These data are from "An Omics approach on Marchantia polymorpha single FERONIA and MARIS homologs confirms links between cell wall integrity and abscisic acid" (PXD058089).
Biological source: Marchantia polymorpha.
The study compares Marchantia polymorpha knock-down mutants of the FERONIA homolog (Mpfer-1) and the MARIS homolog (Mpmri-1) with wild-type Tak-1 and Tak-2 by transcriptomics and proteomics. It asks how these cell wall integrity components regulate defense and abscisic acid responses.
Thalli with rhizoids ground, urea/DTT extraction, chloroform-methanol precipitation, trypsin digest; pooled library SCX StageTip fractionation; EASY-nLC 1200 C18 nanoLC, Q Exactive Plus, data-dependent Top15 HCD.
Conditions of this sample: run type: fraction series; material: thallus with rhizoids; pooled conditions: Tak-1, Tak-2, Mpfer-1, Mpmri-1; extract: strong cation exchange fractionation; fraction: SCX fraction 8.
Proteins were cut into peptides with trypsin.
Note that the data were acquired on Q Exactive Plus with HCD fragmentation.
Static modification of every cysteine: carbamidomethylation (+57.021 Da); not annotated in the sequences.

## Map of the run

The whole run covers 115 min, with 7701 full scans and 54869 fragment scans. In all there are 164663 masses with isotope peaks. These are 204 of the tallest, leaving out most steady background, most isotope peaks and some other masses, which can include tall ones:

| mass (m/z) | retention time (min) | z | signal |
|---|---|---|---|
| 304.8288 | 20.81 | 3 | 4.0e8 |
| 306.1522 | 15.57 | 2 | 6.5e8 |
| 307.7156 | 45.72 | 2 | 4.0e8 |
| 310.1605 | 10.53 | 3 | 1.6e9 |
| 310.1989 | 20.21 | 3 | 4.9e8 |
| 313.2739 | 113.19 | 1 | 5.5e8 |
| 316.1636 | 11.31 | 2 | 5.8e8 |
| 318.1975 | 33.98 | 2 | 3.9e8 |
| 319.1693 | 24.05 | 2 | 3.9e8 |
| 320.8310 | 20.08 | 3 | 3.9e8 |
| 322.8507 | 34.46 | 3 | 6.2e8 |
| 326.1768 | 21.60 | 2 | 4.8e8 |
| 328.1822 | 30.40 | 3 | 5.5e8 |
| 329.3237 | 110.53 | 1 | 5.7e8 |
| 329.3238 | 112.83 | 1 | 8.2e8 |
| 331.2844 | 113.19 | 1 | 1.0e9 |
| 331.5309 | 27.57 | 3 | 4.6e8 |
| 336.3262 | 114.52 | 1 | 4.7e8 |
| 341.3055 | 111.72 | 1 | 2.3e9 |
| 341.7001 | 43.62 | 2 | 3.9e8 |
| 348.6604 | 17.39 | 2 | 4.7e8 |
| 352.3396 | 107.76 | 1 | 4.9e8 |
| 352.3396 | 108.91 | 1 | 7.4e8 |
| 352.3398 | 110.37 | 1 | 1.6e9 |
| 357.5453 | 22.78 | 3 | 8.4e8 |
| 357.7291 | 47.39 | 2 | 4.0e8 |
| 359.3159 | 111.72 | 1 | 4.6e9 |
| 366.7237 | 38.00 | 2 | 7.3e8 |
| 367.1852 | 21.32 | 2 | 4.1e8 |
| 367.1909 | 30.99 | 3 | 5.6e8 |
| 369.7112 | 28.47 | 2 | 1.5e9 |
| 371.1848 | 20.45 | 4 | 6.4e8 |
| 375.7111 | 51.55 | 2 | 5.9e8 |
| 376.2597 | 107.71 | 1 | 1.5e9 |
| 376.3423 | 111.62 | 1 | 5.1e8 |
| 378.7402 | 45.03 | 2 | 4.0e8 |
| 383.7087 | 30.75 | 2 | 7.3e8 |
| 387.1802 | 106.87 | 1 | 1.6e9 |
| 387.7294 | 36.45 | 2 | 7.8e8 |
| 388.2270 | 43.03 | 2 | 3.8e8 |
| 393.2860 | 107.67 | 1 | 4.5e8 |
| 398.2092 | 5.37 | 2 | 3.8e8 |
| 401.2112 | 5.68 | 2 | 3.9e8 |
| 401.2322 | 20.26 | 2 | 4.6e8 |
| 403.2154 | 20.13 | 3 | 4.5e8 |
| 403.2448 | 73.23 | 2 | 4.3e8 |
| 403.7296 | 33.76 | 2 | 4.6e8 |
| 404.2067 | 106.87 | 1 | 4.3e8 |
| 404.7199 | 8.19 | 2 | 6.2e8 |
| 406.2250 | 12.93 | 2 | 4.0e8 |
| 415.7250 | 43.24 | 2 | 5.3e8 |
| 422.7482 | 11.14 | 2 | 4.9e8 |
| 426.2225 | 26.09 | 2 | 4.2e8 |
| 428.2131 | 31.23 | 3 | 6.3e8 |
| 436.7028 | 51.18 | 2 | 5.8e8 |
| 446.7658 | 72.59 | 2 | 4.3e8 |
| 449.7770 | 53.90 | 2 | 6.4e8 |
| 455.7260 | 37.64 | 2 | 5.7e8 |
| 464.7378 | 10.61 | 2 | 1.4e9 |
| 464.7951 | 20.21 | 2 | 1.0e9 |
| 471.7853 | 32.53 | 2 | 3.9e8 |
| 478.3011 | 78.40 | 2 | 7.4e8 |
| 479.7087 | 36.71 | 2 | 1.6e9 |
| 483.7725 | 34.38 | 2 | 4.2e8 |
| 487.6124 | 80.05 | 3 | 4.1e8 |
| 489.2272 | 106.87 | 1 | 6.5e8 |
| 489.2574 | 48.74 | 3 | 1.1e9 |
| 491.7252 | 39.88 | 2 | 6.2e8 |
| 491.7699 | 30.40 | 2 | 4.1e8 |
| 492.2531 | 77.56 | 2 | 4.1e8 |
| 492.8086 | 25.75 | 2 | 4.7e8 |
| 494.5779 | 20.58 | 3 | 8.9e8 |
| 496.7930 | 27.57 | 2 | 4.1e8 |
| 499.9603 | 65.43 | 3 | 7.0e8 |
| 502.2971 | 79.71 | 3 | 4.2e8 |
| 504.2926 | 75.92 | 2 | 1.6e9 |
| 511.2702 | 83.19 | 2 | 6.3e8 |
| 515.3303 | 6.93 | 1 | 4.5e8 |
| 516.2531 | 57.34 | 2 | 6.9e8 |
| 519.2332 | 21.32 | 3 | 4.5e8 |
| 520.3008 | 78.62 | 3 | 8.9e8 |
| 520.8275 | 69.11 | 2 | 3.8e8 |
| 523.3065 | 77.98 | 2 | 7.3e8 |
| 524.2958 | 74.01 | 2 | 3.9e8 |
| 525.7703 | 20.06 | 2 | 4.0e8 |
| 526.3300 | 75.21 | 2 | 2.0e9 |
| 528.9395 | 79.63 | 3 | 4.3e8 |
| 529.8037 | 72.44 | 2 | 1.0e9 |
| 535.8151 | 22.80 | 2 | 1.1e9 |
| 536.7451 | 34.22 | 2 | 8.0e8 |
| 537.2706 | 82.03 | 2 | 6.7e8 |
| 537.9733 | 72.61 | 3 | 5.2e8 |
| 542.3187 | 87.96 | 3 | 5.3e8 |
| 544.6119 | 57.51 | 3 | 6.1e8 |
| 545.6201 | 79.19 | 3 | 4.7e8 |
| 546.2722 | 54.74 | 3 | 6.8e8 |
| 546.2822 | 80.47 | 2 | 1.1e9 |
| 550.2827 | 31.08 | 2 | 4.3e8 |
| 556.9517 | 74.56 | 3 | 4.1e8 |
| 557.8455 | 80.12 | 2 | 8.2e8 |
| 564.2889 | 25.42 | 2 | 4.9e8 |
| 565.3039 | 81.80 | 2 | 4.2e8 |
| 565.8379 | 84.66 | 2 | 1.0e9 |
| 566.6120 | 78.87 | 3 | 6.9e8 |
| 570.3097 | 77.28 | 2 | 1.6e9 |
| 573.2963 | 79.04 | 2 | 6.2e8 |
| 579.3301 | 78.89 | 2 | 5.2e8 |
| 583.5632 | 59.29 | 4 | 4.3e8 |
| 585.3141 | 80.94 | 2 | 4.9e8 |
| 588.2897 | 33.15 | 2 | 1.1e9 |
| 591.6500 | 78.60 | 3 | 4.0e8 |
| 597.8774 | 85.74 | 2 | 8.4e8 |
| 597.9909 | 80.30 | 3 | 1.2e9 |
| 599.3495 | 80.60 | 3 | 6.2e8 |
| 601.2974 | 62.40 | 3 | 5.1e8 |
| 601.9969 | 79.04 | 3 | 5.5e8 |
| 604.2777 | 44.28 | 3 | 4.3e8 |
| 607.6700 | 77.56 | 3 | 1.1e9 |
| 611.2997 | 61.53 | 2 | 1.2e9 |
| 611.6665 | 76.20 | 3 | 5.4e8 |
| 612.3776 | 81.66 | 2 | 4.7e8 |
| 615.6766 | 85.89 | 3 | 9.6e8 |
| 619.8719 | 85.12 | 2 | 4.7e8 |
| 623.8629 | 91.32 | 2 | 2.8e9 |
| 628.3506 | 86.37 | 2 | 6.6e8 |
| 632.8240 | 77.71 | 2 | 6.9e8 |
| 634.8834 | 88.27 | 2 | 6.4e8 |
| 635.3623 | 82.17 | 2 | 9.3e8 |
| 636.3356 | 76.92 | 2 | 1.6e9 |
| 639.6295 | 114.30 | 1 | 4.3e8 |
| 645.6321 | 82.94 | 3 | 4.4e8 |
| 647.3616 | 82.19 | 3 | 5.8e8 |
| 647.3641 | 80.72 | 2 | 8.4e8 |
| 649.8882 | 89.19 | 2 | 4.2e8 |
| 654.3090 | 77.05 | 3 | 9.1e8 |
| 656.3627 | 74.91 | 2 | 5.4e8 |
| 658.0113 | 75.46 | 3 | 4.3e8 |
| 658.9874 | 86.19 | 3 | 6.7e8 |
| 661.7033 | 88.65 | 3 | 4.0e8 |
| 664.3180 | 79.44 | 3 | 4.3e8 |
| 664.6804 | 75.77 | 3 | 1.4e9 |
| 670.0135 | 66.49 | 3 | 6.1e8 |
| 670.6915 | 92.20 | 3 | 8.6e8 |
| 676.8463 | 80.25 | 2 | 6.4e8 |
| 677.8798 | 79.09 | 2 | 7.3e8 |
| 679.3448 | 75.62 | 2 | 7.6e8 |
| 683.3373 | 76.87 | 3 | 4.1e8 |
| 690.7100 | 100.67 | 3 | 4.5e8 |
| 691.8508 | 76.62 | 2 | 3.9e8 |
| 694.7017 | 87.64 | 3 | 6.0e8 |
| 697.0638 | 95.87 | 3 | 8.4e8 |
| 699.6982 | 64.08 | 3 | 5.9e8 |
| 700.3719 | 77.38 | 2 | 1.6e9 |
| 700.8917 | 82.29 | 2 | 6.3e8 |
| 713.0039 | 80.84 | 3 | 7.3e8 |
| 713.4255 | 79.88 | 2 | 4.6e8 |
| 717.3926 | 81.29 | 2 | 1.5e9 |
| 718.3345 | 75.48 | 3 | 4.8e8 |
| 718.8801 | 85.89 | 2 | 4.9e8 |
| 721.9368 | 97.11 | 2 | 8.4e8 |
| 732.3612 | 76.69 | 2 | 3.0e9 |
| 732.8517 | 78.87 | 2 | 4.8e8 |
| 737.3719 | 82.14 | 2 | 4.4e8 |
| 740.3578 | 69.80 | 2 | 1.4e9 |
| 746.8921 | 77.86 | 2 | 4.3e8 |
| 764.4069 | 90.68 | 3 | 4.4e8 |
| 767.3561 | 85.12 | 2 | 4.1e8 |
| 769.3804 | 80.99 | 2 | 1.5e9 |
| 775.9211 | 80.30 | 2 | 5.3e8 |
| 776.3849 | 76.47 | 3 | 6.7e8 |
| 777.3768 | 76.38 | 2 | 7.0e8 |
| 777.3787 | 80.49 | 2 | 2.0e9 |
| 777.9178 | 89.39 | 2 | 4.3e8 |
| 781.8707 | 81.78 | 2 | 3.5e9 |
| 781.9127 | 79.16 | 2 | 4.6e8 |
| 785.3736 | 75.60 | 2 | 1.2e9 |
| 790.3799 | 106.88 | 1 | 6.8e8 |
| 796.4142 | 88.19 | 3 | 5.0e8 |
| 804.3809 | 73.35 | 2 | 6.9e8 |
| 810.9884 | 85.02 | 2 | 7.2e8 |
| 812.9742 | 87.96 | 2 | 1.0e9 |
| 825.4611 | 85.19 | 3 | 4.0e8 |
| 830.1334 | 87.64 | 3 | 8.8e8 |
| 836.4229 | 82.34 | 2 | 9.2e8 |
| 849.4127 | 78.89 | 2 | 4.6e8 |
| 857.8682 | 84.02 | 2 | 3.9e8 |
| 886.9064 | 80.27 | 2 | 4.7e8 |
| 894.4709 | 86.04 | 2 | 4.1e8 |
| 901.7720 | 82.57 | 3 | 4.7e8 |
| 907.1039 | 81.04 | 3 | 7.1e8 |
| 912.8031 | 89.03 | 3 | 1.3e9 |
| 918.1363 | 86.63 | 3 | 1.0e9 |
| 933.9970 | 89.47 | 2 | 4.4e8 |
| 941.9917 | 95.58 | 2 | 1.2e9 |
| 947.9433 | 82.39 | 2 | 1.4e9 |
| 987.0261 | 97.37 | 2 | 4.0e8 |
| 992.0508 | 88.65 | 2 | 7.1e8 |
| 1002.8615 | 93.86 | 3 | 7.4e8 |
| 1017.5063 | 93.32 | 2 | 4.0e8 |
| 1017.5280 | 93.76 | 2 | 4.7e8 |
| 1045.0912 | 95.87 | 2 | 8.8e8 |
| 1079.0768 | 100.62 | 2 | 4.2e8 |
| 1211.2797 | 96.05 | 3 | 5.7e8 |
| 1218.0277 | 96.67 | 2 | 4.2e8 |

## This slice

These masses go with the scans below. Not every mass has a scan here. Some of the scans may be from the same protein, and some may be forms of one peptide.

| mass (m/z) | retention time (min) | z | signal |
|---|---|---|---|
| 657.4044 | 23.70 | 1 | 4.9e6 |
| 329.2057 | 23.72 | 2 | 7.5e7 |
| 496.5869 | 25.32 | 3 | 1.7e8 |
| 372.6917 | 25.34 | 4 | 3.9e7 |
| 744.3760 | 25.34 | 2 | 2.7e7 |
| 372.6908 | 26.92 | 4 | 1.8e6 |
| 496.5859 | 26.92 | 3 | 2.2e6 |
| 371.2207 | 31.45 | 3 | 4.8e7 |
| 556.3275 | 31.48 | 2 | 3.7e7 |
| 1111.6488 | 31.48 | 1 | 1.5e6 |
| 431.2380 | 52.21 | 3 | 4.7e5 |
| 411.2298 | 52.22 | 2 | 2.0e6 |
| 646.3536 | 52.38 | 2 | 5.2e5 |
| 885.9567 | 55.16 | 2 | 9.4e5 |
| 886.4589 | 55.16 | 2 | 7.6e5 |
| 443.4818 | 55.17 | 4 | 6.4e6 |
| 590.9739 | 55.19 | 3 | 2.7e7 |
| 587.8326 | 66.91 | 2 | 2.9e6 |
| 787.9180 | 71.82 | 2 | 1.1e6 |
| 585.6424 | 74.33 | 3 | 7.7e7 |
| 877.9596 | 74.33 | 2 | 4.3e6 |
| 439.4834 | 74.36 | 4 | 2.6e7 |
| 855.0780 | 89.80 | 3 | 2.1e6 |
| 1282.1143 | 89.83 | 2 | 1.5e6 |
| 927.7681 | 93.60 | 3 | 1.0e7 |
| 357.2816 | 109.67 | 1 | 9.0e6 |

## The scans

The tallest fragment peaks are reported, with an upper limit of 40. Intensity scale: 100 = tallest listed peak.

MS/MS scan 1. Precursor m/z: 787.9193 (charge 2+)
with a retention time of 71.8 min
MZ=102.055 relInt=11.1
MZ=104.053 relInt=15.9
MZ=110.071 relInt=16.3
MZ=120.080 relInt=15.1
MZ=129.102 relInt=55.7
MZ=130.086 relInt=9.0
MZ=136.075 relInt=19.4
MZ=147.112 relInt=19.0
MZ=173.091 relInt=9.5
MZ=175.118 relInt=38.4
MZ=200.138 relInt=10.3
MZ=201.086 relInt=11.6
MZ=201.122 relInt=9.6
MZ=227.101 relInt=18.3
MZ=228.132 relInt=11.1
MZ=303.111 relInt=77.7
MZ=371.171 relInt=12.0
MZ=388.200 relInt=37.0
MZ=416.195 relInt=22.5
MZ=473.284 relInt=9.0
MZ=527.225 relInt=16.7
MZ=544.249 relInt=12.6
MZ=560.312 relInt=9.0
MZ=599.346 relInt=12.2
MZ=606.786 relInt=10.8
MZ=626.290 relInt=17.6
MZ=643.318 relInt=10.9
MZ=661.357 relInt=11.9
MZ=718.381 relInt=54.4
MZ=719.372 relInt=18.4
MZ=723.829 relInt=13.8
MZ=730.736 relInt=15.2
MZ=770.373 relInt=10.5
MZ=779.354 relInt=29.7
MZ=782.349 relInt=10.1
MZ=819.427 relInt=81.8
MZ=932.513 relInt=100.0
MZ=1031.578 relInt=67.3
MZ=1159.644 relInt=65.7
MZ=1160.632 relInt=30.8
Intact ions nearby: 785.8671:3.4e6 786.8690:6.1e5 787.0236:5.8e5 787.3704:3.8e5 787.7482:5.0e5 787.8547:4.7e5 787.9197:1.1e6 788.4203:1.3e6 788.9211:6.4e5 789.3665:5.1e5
Shortlist:
1. MGNIQVLTGTSGQIR (prob. 0.99)
From: Peroxidase (AXG93_4024s1000, A0A176WTB7)
Assignments:
175.118 y1 +R
473.284 y4 +GQI
560.312 y5 +S
661.357 y6 +T
718.381 y7 +G
819.427 y8 +T
932.513 y9 +L
1031.578 y10 +V
1159.644 y11 +Q
303.111 b3 +MGN
416.195 b4 +I
544.249 b5 +Q
643.318 b6 +V
527.225 b5-NH3
626.290 b6-NH3
388.200 a4
200.138 internal NI-CO
228.132 internal NI
104.053 imm. M

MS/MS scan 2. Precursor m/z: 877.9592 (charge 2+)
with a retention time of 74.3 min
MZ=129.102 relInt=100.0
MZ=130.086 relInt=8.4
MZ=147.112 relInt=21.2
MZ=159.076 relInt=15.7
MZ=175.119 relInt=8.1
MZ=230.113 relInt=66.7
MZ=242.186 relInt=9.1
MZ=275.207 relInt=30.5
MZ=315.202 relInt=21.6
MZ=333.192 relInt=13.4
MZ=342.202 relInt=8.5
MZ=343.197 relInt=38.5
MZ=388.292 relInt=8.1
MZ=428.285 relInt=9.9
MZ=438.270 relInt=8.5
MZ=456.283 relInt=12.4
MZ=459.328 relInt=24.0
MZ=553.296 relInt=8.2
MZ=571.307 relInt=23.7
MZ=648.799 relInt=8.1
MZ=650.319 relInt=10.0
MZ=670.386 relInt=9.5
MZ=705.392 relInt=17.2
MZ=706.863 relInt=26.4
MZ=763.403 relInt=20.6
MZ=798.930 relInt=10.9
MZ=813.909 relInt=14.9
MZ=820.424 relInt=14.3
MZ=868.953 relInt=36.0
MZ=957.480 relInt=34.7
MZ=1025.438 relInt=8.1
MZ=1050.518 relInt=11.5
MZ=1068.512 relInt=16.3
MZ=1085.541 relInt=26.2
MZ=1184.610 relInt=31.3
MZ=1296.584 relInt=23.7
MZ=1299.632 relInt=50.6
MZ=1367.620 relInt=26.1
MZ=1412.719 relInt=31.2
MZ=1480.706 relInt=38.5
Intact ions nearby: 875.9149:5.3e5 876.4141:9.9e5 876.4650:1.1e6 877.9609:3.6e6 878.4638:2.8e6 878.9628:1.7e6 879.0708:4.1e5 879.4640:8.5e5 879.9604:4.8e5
Shortlist:
1. TGALLDVQHDMDALKK (prob. 0.99)
From: threonine synthase (AXG93_4031s1270, A0A176WG16)
Assignments:
147.112 y1 +K
275.207 y2 +K
388.292 y3 +L
459.328 y4 +A
705.392 y6 +MD
820.424 y7 +D
957.480 y8 +H
1085.541 y9 +Q
1184.610 y10 +V
1299.632 y11 +D
650.319 y11++
1412.719 y12 +L
706.863 y12++
763.403 y13++ +L
798.930 y14++ +A
159.076 b2 +TG
230.113 b3 +A
343.197 b4 +L
456.283 b5 +L
571.307 b6 +D
1050.518 b10
1296.584 b12 +MD
648.799 b12++
1367.620 b13 +A
1480.706 b14 +L
129.102 y1-H2O
130.086 y1-NH3
1068.512 y9-NH3
438.270 b5-H2O
553.296 b6-H2O
315.202 a4
428.285 a5
868.953 precursor-H2O++
242.186 internal LK
342.202 internal LLD

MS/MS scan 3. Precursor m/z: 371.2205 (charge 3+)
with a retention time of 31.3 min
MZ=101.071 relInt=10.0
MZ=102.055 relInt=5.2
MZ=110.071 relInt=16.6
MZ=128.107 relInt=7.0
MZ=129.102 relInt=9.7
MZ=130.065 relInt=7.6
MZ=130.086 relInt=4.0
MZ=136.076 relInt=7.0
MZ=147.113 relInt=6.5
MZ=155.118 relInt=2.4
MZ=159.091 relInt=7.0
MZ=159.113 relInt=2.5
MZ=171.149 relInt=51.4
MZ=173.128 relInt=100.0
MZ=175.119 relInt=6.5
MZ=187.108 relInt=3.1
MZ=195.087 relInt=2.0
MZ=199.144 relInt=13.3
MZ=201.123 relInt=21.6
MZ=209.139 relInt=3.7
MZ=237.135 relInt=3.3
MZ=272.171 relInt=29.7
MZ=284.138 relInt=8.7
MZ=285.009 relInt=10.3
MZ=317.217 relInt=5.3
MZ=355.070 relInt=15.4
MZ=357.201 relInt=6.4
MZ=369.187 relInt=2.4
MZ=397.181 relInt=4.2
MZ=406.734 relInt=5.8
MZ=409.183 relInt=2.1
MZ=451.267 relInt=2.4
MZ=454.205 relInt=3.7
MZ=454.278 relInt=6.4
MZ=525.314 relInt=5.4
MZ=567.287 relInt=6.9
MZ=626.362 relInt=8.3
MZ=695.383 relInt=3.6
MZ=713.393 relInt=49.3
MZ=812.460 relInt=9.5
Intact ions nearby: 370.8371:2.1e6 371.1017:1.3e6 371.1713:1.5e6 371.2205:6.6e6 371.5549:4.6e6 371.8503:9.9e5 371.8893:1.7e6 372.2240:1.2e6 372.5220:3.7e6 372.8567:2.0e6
Shortlist:
1. TVVVSTAHGLK (prob. 0.99)
From: threonine synthase (AXG93_4031s1270, A0A176WG16)
Assignments:
147.113 y1 +K
317.217 y3 +GL
159.113 y3++
454.278 y4 +H
525.314 y5 +A
626.362 y6 +T
713.393 y7 +S
357.201 y7++
812.460 y8 +V
406.734 y8++
201.123 b2 +TV
129.102 y1-H2O
130.086 y1-NH3
695.383 y7-H2O
173.128 a2
171.149 internal VV-CO
187.108 internal VS
195.087 internal HG
199.144 internal VV
397.181 internal STAH
110.071 imm. H

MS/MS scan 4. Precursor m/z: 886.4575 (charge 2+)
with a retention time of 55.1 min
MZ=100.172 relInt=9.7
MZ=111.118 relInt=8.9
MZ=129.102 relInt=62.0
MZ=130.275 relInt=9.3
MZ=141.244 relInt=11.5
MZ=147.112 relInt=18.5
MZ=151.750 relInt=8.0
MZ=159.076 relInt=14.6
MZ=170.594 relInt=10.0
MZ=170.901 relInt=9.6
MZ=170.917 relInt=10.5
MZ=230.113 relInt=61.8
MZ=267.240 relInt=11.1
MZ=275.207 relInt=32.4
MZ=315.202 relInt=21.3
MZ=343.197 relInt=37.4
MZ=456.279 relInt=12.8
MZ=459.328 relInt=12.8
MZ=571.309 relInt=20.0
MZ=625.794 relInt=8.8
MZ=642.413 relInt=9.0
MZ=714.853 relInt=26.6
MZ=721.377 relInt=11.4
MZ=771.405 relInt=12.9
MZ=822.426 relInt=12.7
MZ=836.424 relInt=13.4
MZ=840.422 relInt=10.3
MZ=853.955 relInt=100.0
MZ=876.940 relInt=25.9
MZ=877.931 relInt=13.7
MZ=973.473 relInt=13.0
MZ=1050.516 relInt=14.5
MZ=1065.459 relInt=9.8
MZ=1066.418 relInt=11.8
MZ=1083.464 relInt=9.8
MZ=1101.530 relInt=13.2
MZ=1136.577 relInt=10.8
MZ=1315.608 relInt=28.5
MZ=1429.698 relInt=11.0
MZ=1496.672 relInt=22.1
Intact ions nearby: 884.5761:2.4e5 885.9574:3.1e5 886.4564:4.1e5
Shortlist:
1. TGALLDVQHDM[Oxidation]DALKK via the M+1 peak (prob. 0.99)
From: threonine synthase (AXG93_4031s1270, A0A176WG16)
Assignments:
147.112 y1 +K
275.207 y2 +K
459.328 y4 +AL
721.377 y6 +M[Oxidation]D
836.424 y7 +D
973.473 y8 +H
1101.530 y9 +Q
1315.608 y11 +DV
714.853 y12++ +L
771.405 y13++ +L
159.076 b2 +TG
230.113 b3 +A
343.197 b4 +L
456.279 b5 +L
571.309 b6 +D
1050.516 b10
129.102 y1-H2O
315.202 a4
853.955 precursor-CH4SO++
876.940 precursor-H2O++

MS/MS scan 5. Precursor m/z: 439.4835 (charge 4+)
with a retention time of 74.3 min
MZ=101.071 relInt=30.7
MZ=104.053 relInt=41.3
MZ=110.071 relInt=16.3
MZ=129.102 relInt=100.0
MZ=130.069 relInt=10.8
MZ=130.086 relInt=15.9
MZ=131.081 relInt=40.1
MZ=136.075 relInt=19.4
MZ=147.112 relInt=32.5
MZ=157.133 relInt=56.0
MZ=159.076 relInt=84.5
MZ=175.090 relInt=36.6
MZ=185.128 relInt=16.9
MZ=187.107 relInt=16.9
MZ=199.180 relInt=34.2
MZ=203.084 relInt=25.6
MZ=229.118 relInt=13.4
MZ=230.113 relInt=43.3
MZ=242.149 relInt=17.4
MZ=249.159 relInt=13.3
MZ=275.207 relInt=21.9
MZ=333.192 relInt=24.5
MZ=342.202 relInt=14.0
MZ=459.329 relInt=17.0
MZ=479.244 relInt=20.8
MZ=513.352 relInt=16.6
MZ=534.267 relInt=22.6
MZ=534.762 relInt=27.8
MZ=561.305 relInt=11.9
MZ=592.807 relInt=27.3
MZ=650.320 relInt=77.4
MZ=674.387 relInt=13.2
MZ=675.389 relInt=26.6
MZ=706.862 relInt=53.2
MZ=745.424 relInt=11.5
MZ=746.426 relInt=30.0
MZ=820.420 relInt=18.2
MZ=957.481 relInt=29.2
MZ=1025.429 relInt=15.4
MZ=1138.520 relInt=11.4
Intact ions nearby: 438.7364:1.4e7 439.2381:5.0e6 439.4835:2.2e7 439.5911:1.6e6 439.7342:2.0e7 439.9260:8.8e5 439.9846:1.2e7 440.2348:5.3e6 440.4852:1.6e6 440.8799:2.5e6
Same neutral mass as scan 2, at another charge and at about the same time. Recurring here: scan 2's b3, y1, y2, y4, y7, y8, y11++ and y12++.
Shortlist:
1. TGALLDVQHDMDALKK (prob. 0.99)
From: threonine synthase (AXG93_4031s1270, A0A176WG16)
Assignments:
147.112 y1 +K
275.207 y2 +K
459.329 y4 +AL
820.420 y7 +DMD
957.481 y8 +H
479.244 y8++
592.807 y10++ +VQ
650.320 y11++ +D
706.862 y12++ +L
159.076 b2 +TG
230.113 b3 +A
129.102 y1-H2O
130.086 y1-NH3
534.267 y9-H2O++
534.762 y9-NH3++
131.081 a2
157.133 internal AL-CO
185.128 internal AL
229.118 internal LD
242.149 internal GAL
342.202 internal LLD
101.071 imm. Q
104.053 imm. M
110.071 imm. H

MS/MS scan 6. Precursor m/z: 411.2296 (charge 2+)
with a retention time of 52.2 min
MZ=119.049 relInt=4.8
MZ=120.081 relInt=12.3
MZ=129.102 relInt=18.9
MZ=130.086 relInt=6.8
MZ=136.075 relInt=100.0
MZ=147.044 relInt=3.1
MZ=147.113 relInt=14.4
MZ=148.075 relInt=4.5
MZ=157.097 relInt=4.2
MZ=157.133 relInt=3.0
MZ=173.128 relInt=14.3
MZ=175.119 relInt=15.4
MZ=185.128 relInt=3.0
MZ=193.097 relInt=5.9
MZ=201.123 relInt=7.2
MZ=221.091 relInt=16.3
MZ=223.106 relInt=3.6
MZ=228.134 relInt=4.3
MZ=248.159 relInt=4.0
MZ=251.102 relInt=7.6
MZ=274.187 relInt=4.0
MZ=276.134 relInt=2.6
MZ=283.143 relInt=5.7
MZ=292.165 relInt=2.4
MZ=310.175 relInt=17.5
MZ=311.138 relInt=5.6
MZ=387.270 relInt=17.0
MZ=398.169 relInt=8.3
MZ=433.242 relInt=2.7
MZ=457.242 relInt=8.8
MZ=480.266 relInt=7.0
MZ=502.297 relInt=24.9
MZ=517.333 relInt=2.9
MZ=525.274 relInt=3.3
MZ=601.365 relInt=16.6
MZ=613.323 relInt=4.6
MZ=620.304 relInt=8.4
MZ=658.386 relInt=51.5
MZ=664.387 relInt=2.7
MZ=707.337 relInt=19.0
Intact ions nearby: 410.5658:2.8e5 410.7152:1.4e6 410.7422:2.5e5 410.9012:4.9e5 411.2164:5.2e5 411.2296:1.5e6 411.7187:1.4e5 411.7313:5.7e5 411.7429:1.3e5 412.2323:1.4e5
Shortlist:
1. YGVDLVR (prob. 0.99)
From: Protein kinase domain-containing protein (AXG93_167s1230, A0A176WQN0)
Assignments:
175.119 y1 +R
274.187 y2 +V
387.270 y3 +L
502.297 y4 +D
601.365 y5 +V
658.386 y6 +G
221.091 b2 +YG
193.097 a2
292.165 a3
129.102 internal GV-CO
157.097 internal GV
136.075 imm. Y

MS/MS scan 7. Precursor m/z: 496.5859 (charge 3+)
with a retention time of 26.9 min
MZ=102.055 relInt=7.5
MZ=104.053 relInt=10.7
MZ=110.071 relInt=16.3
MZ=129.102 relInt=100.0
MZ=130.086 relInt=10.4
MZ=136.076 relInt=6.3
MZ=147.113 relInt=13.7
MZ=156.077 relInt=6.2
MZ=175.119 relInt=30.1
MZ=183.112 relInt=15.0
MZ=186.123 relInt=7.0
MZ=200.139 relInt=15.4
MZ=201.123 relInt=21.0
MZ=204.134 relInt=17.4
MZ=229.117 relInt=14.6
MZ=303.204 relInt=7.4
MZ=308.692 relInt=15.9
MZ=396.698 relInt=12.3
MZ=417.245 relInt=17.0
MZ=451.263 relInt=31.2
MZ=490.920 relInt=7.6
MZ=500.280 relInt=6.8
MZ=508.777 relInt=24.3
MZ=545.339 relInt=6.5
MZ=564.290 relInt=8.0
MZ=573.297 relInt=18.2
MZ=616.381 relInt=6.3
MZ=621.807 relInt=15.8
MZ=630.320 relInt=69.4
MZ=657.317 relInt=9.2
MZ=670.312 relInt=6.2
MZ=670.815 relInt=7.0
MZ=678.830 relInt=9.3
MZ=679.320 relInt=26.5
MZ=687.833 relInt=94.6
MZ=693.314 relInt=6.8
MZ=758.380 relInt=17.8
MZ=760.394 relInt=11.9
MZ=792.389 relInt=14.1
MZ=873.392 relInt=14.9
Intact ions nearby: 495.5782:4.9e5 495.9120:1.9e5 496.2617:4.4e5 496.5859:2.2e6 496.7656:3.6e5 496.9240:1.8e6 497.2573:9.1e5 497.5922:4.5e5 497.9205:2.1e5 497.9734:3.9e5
Shortlist:
1. LDNEDIKEEARR (prob. 0.99)
From: threonine synthase (AXG93_4031s1270, A0A176WG16)
Assignments:
175.119 y1 +R
451.263 y7++
508.777 y8++ +D
573.297 y9++ +E
630.320 y10++ +N
687.833 y11++ +D
229.117 b2 +LD
657.317 b11++
564.290 y9-H2O++
621.807 y10-NH3++
678.830 y11-H2O++
679.320 y11-NH3++
201.123 a2
102.055 imm. E

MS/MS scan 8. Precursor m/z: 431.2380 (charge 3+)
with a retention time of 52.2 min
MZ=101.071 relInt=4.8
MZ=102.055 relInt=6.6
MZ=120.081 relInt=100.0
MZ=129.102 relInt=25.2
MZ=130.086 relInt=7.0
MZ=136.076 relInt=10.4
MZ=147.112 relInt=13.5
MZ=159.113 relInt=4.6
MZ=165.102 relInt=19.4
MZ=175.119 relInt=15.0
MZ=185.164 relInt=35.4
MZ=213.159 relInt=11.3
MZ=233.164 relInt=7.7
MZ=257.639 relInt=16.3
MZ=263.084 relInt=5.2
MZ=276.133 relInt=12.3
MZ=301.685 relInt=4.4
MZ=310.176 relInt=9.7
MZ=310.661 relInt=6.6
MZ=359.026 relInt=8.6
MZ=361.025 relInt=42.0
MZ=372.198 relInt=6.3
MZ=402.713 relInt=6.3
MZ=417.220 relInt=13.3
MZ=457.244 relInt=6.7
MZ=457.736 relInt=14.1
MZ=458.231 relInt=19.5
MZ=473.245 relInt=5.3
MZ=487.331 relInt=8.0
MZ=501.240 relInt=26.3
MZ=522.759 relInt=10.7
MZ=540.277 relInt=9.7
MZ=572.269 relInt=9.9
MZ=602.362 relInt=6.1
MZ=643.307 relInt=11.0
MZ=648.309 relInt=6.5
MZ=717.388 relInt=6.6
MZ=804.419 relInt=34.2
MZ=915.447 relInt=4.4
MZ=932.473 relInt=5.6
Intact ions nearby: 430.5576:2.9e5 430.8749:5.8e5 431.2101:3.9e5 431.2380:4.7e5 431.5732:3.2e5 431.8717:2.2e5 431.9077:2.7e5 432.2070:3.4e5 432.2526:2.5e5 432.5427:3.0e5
Shortlist:
1. VLFQSDDAIKR (prob. 0.50)
2. VLFQSDDALKR (prob. 0.50)
The sequence fits with Ile and with Leu.
From: Peroxidase (AXG93_4024s1000, A0A176WTB7)
Assignments (first sequence):
175.119 y1 +R
487.331 y4 +AIK
602.362 y5 +D
301.685 y5++
717.388 y6 +D
804.419 y7 +S
402.713 y7++
932.473 y8 +Q
540.277 y9++ +F
213.159 b2 +VL
915.447 y8-NH3
457.736 y8-H2O++
458.231 y8-NH3++
185.164 a2
276.133 internal FQ
101.071 imm. Q
120.081 imm. F

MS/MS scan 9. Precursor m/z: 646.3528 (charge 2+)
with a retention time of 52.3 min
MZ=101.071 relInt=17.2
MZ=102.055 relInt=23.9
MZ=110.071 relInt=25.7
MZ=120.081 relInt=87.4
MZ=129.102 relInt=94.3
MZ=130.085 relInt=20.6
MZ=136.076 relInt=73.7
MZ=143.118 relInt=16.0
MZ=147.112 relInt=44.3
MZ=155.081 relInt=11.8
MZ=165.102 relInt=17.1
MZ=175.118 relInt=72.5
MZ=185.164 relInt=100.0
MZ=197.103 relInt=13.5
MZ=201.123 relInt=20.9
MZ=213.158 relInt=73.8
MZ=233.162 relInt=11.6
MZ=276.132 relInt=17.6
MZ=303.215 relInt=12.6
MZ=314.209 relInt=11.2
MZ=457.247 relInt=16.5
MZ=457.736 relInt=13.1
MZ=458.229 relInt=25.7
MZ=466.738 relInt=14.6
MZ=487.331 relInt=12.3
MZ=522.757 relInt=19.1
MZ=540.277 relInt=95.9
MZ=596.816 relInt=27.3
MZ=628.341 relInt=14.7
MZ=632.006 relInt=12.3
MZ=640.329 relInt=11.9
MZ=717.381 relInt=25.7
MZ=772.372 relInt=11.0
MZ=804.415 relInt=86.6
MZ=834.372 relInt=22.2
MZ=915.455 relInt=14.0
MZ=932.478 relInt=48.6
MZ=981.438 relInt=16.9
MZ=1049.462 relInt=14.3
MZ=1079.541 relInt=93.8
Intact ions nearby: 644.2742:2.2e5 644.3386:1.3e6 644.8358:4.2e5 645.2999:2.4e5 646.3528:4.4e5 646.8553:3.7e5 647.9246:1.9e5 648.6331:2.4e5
Shortlist:
1. VLFQSDDAIKR (prob. 0.50)
2. VLFQSDDALKR (prob. 0.50)
The sequence fits with Ile and with Leu.
From: Peroxidase (AXG93_4024s1000, A0A176WTB7)
Assignments (first sequence):
175.118 y1 +R
303.215 y2 +K
487.331 y4 +AI
717.381 y6 +DD
804.415 y7 +S
932.478 y8 +Q
466.738 y8++
1079.541 y9 +F
540.277 y9++
596.816 y10++ +L
213.158 b2 +VL
915.455 y8-NH3
457.736 y8-H2O++
458.229 y8-NH3++
185.164 a2
276.132 internal FQ
101.071 imm. Q
120.081 imm. F

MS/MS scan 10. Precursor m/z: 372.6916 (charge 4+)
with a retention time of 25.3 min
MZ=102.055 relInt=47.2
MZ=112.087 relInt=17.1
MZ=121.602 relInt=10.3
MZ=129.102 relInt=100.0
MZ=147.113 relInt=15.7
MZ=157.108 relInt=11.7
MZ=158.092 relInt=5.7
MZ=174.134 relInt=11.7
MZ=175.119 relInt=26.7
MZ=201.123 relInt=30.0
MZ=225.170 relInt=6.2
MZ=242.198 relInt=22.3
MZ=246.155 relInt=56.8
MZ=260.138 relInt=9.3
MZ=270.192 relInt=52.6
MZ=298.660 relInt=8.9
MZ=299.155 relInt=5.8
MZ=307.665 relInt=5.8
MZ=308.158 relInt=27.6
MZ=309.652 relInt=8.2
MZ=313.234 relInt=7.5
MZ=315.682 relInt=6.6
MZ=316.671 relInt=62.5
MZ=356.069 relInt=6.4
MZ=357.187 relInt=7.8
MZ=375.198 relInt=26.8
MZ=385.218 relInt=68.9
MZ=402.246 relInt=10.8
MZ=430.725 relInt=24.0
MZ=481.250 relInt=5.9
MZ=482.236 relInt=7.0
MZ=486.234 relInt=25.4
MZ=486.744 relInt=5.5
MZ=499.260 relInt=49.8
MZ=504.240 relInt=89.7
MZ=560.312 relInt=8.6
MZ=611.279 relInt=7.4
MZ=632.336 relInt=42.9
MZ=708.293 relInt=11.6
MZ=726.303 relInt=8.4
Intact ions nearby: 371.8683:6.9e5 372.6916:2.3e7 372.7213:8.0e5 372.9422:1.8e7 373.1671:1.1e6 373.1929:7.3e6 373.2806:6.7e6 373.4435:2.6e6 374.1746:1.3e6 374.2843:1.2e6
Shortlist:
1. RLDNEDIKEEAR (prob. 0.99)
From: threonine synthase (AXG93_4031s1270, A0A176WG16)
Assignments:
175.119 y1 +R
246.155 y2 +A
375.198 y3 +E
504.240 y4 +E
632.336 y5 +K
316.671 y5++
430.725 y7++ +DI
270.192 b2 +RL
385.218 b3 +D
499.260 b4 +N
157.108 y1-H2O
158.092 y1-NH3
357.187 y3-H2O
486.234 y4-H2O
307.665 y5-H2O++
308.158 y5-NH3++
481.250 b4-H2O
482.236 b4-NH3
611.279 b5-NH3
726.303 b6-NH3
242.198 a2
102.055 imm. E
112.087 imm. R-NH3

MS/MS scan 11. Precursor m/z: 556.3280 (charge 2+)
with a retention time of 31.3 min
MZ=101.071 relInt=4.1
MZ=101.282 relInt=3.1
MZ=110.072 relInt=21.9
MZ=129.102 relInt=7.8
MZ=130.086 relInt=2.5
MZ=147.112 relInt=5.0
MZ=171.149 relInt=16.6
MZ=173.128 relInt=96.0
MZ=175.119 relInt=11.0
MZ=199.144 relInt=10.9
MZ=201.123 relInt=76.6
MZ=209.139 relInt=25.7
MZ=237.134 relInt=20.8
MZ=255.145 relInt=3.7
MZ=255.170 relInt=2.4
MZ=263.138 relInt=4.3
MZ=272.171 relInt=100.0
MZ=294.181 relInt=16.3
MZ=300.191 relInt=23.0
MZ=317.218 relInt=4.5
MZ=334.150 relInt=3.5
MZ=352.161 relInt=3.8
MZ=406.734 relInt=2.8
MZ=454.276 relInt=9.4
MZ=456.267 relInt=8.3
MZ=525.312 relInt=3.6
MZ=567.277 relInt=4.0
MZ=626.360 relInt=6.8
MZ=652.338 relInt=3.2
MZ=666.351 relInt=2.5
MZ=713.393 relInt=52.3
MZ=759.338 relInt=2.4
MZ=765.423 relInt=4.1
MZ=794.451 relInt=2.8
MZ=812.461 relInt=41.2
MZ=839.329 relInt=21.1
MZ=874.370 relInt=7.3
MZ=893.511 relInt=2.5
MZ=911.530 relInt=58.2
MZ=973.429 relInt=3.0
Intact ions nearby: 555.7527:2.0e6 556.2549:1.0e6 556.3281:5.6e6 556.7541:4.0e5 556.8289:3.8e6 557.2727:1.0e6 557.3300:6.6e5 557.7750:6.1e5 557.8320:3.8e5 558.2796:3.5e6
Same neutral mass as scan 3, at another charge and at about the same time. Recurring here: that scan's y1, y3, y4, y5, y6, y7, y8 and y8++.
Shortlist:
1. TVVVSTAHGLK (prob. 0.99)
From: threonine synthase (AXG93_4031s1270, A0A176WG16)
Assignments:
147.112 y1 +K
317.218 y3 +GL
454.276 y4 +H
525.312 y5 +A
626.360 y6 +T
713.393 y7 +S
812.461 y8 +V
406.734 y8++
911.530 y9 +V
456.267 y9++
201.123 b2 +TV
300.191 b3 +V
129.102 y1-H2O
130.086 y1-NH3
794.451 y8-H2O
893.511 y9-H2O
173.128 a2
171.149 internal VV-CO
199.144 internal VV
110.072 imm. H

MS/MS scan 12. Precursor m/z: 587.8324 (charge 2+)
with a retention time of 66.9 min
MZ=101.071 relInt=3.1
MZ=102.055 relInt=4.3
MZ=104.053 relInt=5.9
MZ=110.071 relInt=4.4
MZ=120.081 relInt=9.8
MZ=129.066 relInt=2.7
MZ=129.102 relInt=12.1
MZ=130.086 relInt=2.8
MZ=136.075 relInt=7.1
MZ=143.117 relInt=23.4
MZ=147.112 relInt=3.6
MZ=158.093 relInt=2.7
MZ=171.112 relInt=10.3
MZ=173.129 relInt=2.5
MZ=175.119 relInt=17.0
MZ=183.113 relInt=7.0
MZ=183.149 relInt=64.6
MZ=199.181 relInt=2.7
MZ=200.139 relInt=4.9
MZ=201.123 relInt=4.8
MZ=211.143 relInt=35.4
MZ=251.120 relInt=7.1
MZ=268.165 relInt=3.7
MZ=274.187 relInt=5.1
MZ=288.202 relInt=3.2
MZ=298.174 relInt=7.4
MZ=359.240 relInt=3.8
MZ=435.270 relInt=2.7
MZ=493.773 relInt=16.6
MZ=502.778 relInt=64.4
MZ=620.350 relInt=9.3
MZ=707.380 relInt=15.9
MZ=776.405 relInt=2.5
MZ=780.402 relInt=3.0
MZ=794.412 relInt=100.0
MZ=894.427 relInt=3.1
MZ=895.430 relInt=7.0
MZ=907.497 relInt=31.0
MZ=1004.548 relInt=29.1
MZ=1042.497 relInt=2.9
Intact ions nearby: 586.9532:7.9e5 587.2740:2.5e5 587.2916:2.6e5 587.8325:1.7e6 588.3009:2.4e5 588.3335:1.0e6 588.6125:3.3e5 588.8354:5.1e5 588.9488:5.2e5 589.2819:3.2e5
Shortlist:
1. AVPLSSGQFIR (prob. 0.99)
From: Protein kinase domain-containing protein (AXG93_167s1230, A0A176WQN0)
Assignments:
175.119 y1 +R
288.202 y2 +I
435.270 y3 +F
620.350 y5 +GQ
707.380 y6 +S
794.412 y7 +S
907.497 y8 +L
1004.548 y9 +P
502.778 y9++
171.112 b2 +AV
268.165 b3 +P
158.093 y1-NH3
776.405 y7-H2O
493.773 y9-H2O++
143.117 a2
173.129 internal LS-CO
183.113 internal LS-H2O
183.149 internal PL-CO
201.123 internal LS
211.143 internal PL
298.174 internal PLS
101.071 imm. Q
120.081 imm. F

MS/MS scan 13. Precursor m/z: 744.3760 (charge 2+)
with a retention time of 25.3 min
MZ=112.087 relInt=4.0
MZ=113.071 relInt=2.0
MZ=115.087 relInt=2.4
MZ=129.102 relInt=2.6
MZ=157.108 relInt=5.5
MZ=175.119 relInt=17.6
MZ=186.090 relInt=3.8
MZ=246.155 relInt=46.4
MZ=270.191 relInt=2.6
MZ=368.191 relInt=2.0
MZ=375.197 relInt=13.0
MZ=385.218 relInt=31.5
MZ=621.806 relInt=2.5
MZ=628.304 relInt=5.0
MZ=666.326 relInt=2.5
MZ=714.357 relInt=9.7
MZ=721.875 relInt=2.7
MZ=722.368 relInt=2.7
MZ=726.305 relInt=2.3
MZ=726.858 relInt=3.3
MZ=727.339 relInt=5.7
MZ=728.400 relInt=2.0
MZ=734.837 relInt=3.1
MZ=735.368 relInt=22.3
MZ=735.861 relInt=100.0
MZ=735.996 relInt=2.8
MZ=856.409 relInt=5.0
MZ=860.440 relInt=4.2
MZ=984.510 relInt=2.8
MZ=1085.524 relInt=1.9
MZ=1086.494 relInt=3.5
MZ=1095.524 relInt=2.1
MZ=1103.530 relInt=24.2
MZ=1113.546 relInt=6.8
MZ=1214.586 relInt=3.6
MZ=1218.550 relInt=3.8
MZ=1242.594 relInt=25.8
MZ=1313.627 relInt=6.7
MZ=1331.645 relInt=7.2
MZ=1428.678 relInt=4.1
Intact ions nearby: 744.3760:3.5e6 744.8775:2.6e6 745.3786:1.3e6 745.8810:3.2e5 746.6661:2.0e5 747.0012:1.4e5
The same neutral mass as scan 10, at another charge and at about the same time. The peaks in common include scan 10's b2, b3, y1, y2 and y3.
Shortlist:
1. RLDNEDIKEEAR (prob. 0.99)
From: threonine synthase (AXG93_4031s1270, A0A176WG16)
Assignments:
175.119 y1 +R
246.155 y2 +A
375.197 y3 +E
860.440 y7
1103.530 y9 +NE
1218.550 y10 +D
1331.645 y11 +L
666.326 y11++
270.191 b2 +RL
385.218 b3 +D
628.304 b5 +NE
856.409 b7 +DI
984.510 b8 +K
1113.546 b9 +E
1242.594 b10 +E
621.806 b10++
1313.627 b11 +A
157.108 y1-H2O
728.400 y6-NH3
1085.524 y9-H2O
1086.494 y9-NH3
368.191 b3-NH3
726.305 b6-NH3
1095.524 b9-H2O
735.368 precursor-H2O++
735.861 precursor-NH3++
112.087 imm. R-NH3

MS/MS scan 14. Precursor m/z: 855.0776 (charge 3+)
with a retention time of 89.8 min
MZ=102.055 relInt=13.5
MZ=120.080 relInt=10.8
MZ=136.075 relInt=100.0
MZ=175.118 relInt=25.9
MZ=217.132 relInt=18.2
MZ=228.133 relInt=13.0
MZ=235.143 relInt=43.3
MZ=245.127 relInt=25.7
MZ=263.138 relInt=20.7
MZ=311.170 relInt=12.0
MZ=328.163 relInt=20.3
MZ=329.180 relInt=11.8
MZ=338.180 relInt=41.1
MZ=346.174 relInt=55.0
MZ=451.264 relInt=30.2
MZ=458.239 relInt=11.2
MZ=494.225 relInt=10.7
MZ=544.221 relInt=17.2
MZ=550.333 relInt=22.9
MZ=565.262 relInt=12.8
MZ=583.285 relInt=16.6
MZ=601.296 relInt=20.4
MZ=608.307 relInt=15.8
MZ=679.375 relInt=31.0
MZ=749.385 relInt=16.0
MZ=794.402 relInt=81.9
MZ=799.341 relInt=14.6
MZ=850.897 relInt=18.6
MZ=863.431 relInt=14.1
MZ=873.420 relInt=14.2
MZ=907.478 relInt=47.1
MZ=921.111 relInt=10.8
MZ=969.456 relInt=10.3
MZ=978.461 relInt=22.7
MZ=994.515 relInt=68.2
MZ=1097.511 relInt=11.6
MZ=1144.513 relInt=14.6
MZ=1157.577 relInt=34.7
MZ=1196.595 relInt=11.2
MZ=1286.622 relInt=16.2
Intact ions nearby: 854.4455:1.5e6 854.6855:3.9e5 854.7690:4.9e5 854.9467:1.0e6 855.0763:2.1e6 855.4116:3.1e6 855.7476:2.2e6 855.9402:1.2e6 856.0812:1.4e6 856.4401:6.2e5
Shortlist:
1. YVPFTPGTPSTEEYSLDEVIYR (prob. 0.99)
From: threonine synthase (AXG93_4031s1270, A0A176WG16)
Assignments:
175.118 y1 +R
338.180 y2 +Y
451.264 y3 +I
550.333 y4 +V
679.375 y5 +E
794.402 y6 +D
907.478 y7 +L
994.515 y8 +S
1157.577 y9 +Y
1286.622 y10 +E
850.897 y14++
978.461 y17++ +PGT
263.138 b2 +YV
608.307 b5 +PFT
863.431 b8 +PGT
969.456 y17-H2O++
245.127 b2-H2O
235.143 a2
328.163 internal PFT-H2O
346.174 internal PFT
544.221 internal PSTEE
601.296 internal PFTPGT
102.055 imm. E
120.080 imm. F
136.075 imm. Y

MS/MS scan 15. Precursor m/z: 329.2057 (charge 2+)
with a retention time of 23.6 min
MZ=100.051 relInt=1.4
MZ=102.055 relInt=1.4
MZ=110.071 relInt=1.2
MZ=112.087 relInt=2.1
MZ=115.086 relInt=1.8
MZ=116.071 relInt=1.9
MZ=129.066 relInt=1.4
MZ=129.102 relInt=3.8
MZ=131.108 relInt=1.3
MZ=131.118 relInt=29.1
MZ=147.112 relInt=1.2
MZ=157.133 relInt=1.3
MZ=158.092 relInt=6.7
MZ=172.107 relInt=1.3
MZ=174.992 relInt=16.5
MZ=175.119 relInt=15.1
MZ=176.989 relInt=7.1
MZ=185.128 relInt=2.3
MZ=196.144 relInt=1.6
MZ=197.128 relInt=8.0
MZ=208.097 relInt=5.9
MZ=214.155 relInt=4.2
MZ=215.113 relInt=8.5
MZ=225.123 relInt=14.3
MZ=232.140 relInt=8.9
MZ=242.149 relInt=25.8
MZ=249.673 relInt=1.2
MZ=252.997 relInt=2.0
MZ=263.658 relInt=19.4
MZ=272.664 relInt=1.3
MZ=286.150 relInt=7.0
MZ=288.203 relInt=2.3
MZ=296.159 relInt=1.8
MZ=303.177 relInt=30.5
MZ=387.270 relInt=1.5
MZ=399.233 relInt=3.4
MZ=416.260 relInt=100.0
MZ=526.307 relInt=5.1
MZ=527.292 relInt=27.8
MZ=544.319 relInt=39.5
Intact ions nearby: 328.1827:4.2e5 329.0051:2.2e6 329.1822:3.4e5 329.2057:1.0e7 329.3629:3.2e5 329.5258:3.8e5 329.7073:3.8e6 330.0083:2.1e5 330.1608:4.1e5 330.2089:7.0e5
Shortlist:
1. LAGIAGR (prob. 0.90)
From: DDE Tnp4 domain-containing protein (AXG93_4003s1180, A0A176W945)
Assignments:
175.119 y1 +R
232.140 y2 +G
303.177 y3 +A
416.260 y4 +I
544.319 y6 +AG
272.664 y6++
185.128 b2 +LA
242.149 b3 +G
158.092 y1-NH3
215.113 y2-NH3
286.150 y3-NH3
399.233 y4-NH3
527.292 y6-NH3
157.133 a2
214.155 a3
129.066 internal AG
112.087 imm. R-NH3

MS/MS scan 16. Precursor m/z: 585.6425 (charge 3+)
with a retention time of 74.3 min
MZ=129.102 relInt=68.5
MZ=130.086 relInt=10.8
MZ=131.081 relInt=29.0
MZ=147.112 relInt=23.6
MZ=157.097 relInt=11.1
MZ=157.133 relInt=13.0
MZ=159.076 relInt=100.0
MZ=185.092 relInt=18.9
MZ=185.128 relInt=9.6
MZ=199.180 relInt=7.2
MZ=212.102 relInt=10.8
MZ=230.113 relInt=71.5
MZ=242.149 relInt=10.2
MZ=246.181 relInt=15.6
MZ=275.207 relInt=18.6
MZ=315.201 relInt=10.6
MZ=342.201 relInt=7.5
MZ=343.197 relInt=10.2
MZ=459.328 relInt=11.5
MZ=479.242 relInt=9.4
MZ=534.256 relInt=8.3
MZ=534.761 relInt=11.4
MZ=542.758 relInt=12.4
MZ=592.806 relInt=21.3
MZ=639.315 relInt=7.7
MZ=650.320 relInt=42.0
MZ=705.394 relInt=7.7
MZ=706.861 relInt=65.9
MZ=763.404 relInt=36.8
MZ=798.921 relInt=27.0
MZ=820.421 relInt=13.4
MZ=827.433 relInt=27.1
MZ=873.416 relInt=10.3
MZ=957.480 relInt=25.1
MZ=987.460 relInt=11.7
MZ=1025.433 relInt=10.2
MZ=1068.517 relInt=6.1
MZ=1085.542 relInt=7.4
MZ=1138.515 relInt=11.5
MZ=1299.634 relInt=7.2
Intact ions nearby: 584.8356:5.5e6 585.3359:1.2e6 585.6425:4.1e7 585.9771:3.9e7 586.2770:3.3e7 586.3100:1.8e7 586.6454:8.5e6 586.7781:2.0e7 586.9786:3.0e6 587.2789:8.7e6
The same neutral mass as scan 5, at another charge and at about the same time. The peaks in common include scan 5's y2, y4, y7, y8, y8++, y10++, y11++ and y12++.
Shortlist:
1. TGALLDVQHDMDALKK (prob. 0.99)
From: threonine synthase (AXG93_4031s1270, A0A176WG16)
Assignments:
147.112 y1 +K
275.207 y2 +K
459.328 y4 +AL
705.394 y6 +MD
820.421 y7 +D
957.480 y8 +H
479.242 y8++
1085.542 y9 +Q
592.806 y10++ +V
1299.634 y11 +D
650.320 y11++
706.861 y12++ +L
763.404 y13++ +L
798.921 y14++ +A
827.433 y15++ +G
159.076 b2 +TG
230.113 b3 +A
343.197 b4 +L
129.102 y1-H2O
130.086 y1-NH3
1068.517 y9-NH3
534.761 y9-NH3++
212.102 b3-H2O
131.081 a2
315.201 a4
157.133 internal AL-CO
185.128 internal AL
242.149 internal GAL
342.201 internal LLD

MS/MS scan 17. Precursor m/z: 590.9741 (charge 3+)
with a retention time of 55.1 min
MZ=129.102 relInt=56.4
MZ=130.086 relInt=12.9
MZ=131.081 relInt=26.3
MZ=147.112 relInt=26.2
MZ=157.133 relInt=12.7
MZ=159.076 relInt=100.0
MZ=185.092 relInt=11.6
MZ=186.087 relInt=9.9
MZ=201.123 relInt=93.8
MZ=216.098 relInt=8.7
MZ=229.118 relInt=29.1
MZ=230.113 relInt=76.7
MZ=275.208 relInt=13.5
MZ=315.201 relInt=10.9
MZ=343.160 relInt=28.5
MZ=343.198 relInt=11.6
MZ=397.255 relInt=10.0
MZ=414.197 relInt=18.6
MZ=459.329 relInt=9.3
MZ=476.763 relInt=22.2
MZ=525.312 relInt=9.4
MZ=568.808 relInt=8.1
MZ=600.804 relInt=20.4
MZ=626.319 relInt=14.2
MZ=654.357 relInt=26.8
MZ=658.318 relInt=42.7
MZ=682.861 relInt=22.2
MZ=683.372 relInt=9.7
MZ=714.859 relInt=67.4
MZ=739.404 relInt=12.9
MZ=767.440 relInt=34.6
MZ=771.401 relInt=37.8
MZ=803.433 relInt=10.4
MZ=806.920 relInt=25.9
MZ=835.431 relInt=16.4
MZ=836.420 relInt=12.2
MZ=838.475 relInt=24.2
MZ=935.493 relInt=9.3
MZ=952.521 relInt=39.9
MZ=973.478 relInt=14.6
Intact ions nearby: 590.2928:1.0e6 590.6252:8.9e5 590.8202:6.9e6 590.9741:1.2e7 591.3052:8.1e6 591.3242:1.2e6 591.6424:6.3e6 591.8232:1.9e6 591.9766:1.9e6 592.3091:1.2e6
Compared with scan 16, this peptide measures about 15.99 Da heavier. Recurring here: scan 16's b2, b3, b4, y1, y2 and y4. Shifted by that mass, divided by the ion's charge: scan 16's y7 to 836.420, y8 to 973.478, y10++ to 600.804, y11++ to 658.318, y12++ to 714.859.
Shortlist:
1. TGALLDVQHDM[Oxidation]DALKK (prob. 0.99)
From: threonine synthase (AXG93_4031s1270, A0A176WG16)
Assignments:
147.112 y1 +K
275.208 y2 +K
459.329 y4 +AL
836.420 y7 +DM[Oxidation]D
973.478 y8 +H
600.804 y10++ +VQ
658.318 y11++ +D
714.859 y12++ +L
771.401 y13++ +L
806.920 y14++ +A
835.431 y15++ +G
159.076 b2 +TG
230.113 b3 +A
343.198 b4 +L
935.493 b9
129.102 y1-H2O
130.086 y1-NH3
568.808 y10-CH4SO++
626.319 y11-CH4SO++
682.861 y12-CH4SO++
739.404 y13-CH4SO++
803.433 y15-CH4SO++
131.081 a2
315.201 a4
201.123 internal LD-CO
229.118 internal LD
343.160 internal DVQ

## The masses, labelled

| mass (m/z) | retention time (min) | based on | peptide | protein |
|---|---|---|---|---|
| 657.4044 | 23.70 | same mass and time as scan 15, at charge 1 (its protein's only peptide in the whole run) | LAGIAGR | DDE Tnp4 domain-containing protein (A0A176W945) (rests on one peptide) |
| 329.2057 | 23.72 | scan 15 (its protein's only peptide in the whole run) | LAGIAGR | DDE Tnp4 domain-containing protein (A0A176W945) (rests on one peptide) |
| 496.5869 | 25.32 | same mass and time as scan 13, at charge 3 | RLDNEDIKEEAR | threonine synthase (A0A176WG16) |
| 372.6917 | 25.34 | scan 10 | RLDNEDIKEEAR | threonine synthase (A0A176WG16) |
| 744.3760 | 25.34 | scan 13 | RLDNEDIKEEAR | threonine synthase (A0A176WG16) |
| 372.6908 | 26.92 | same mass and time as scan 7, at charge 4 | LDNEDIKEEARR | threonine synthase (A0A176WG16) |
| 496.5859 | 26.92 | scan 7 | LDNEDIKEEARR | threonine synthase (A0A176WG16) |
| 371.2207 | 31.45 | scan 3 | TVVVSTAHGLK | threonine synthase (A0A176WG16) |
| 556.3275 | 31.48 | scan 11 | TVVVSTAHGLK | threonine synthase (A0A176WG16) |
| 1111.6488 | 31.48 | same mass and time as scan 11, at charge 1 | TVVVSTAHGLK | threonine synthase (A0A176WG16) |
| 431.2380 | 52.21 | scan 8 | VLFQSDDAIKR (I or L uncertain) | Peroxidase (A0A176WTB7) |
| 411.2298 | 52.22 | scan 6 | YGVDLVR | Protein kinase domain-containing protein (A0A176WQN0) |
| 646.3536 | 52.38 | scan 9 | VLFQSDDAIKR (I or L uncertain) | Peroxidase (A0A176WTB7) |
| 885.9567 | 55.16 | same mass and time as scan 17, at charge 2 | TGALLDVQHDM[Oxidation]DALKK | threonine synthase (A0A176WG16) |
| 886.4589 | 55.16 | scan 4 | TGALLDVQHDM[Oxidation]DALKK via the M+1 peak | threonine synthase (A0A176WG16) |
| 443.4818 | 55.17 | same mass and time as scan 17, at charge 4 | TGALLDVQHDM[Oxidation]DALKK | threonine synthase (A0A176WG16) |
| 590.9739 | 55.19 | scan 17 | TGALLDVQHDM[Oxidation]DALKK | threonine synthase (A0A176WG16) |
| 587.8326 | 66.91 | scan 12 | AVPLSSGQFIR | Protein kinase domain-containing protein (A0A176WQN0) |
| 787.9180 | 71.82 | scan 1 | MGNIQVLTGTSGQIR | Peroxidase (A0A176WTB7) |
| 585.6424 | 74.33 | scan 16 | TGALLDVQHDMDALKK | threonine synthase (A0A176WG16) |
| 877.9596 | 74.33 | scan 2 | TGALLDVQHDMDALKK | threonine synthase (A0A176WG16) |
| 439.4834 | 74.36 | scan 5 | TGALLDVQHDMDALKK | threonine synthase (A0A176WG16) |
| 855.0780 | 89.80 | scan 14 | YVPFTPGTPSTEEYSLDEVIYR | threonine synthase (A0A176WG16) |
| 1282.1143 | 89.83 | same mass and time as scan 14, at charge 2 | YVPFTPGTPSTEEYSLDEVIYR | threonine synthase (A0A176WG16) |
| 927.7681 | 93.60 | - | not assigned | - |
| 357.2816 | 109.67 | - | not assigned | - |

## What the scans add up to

- Scans 1, 8 and 9: 2 peptides of Peroxidase (AXG93_4024s1000, A0A176WTB7). These scans cover residues 264-274 and 303-317 of its 325 residues.
- Scans 2, 3, 4, 5, 7, 10, 11, 13, 14, 16 and 17: 5 peptides of threonine synthase (AXG93_4031s1270, A0A176WG16). These scans cover residues 94-106, 120-141, 144-159 and 504-514 of its 600 residues.
- Scans 6 and 12: 2 peptides of Protein kinase domain-containing protein (AXG93_167s1230, A0A176WQN0). These scans cover residues 263-269 and 612-622 of its 782 residues.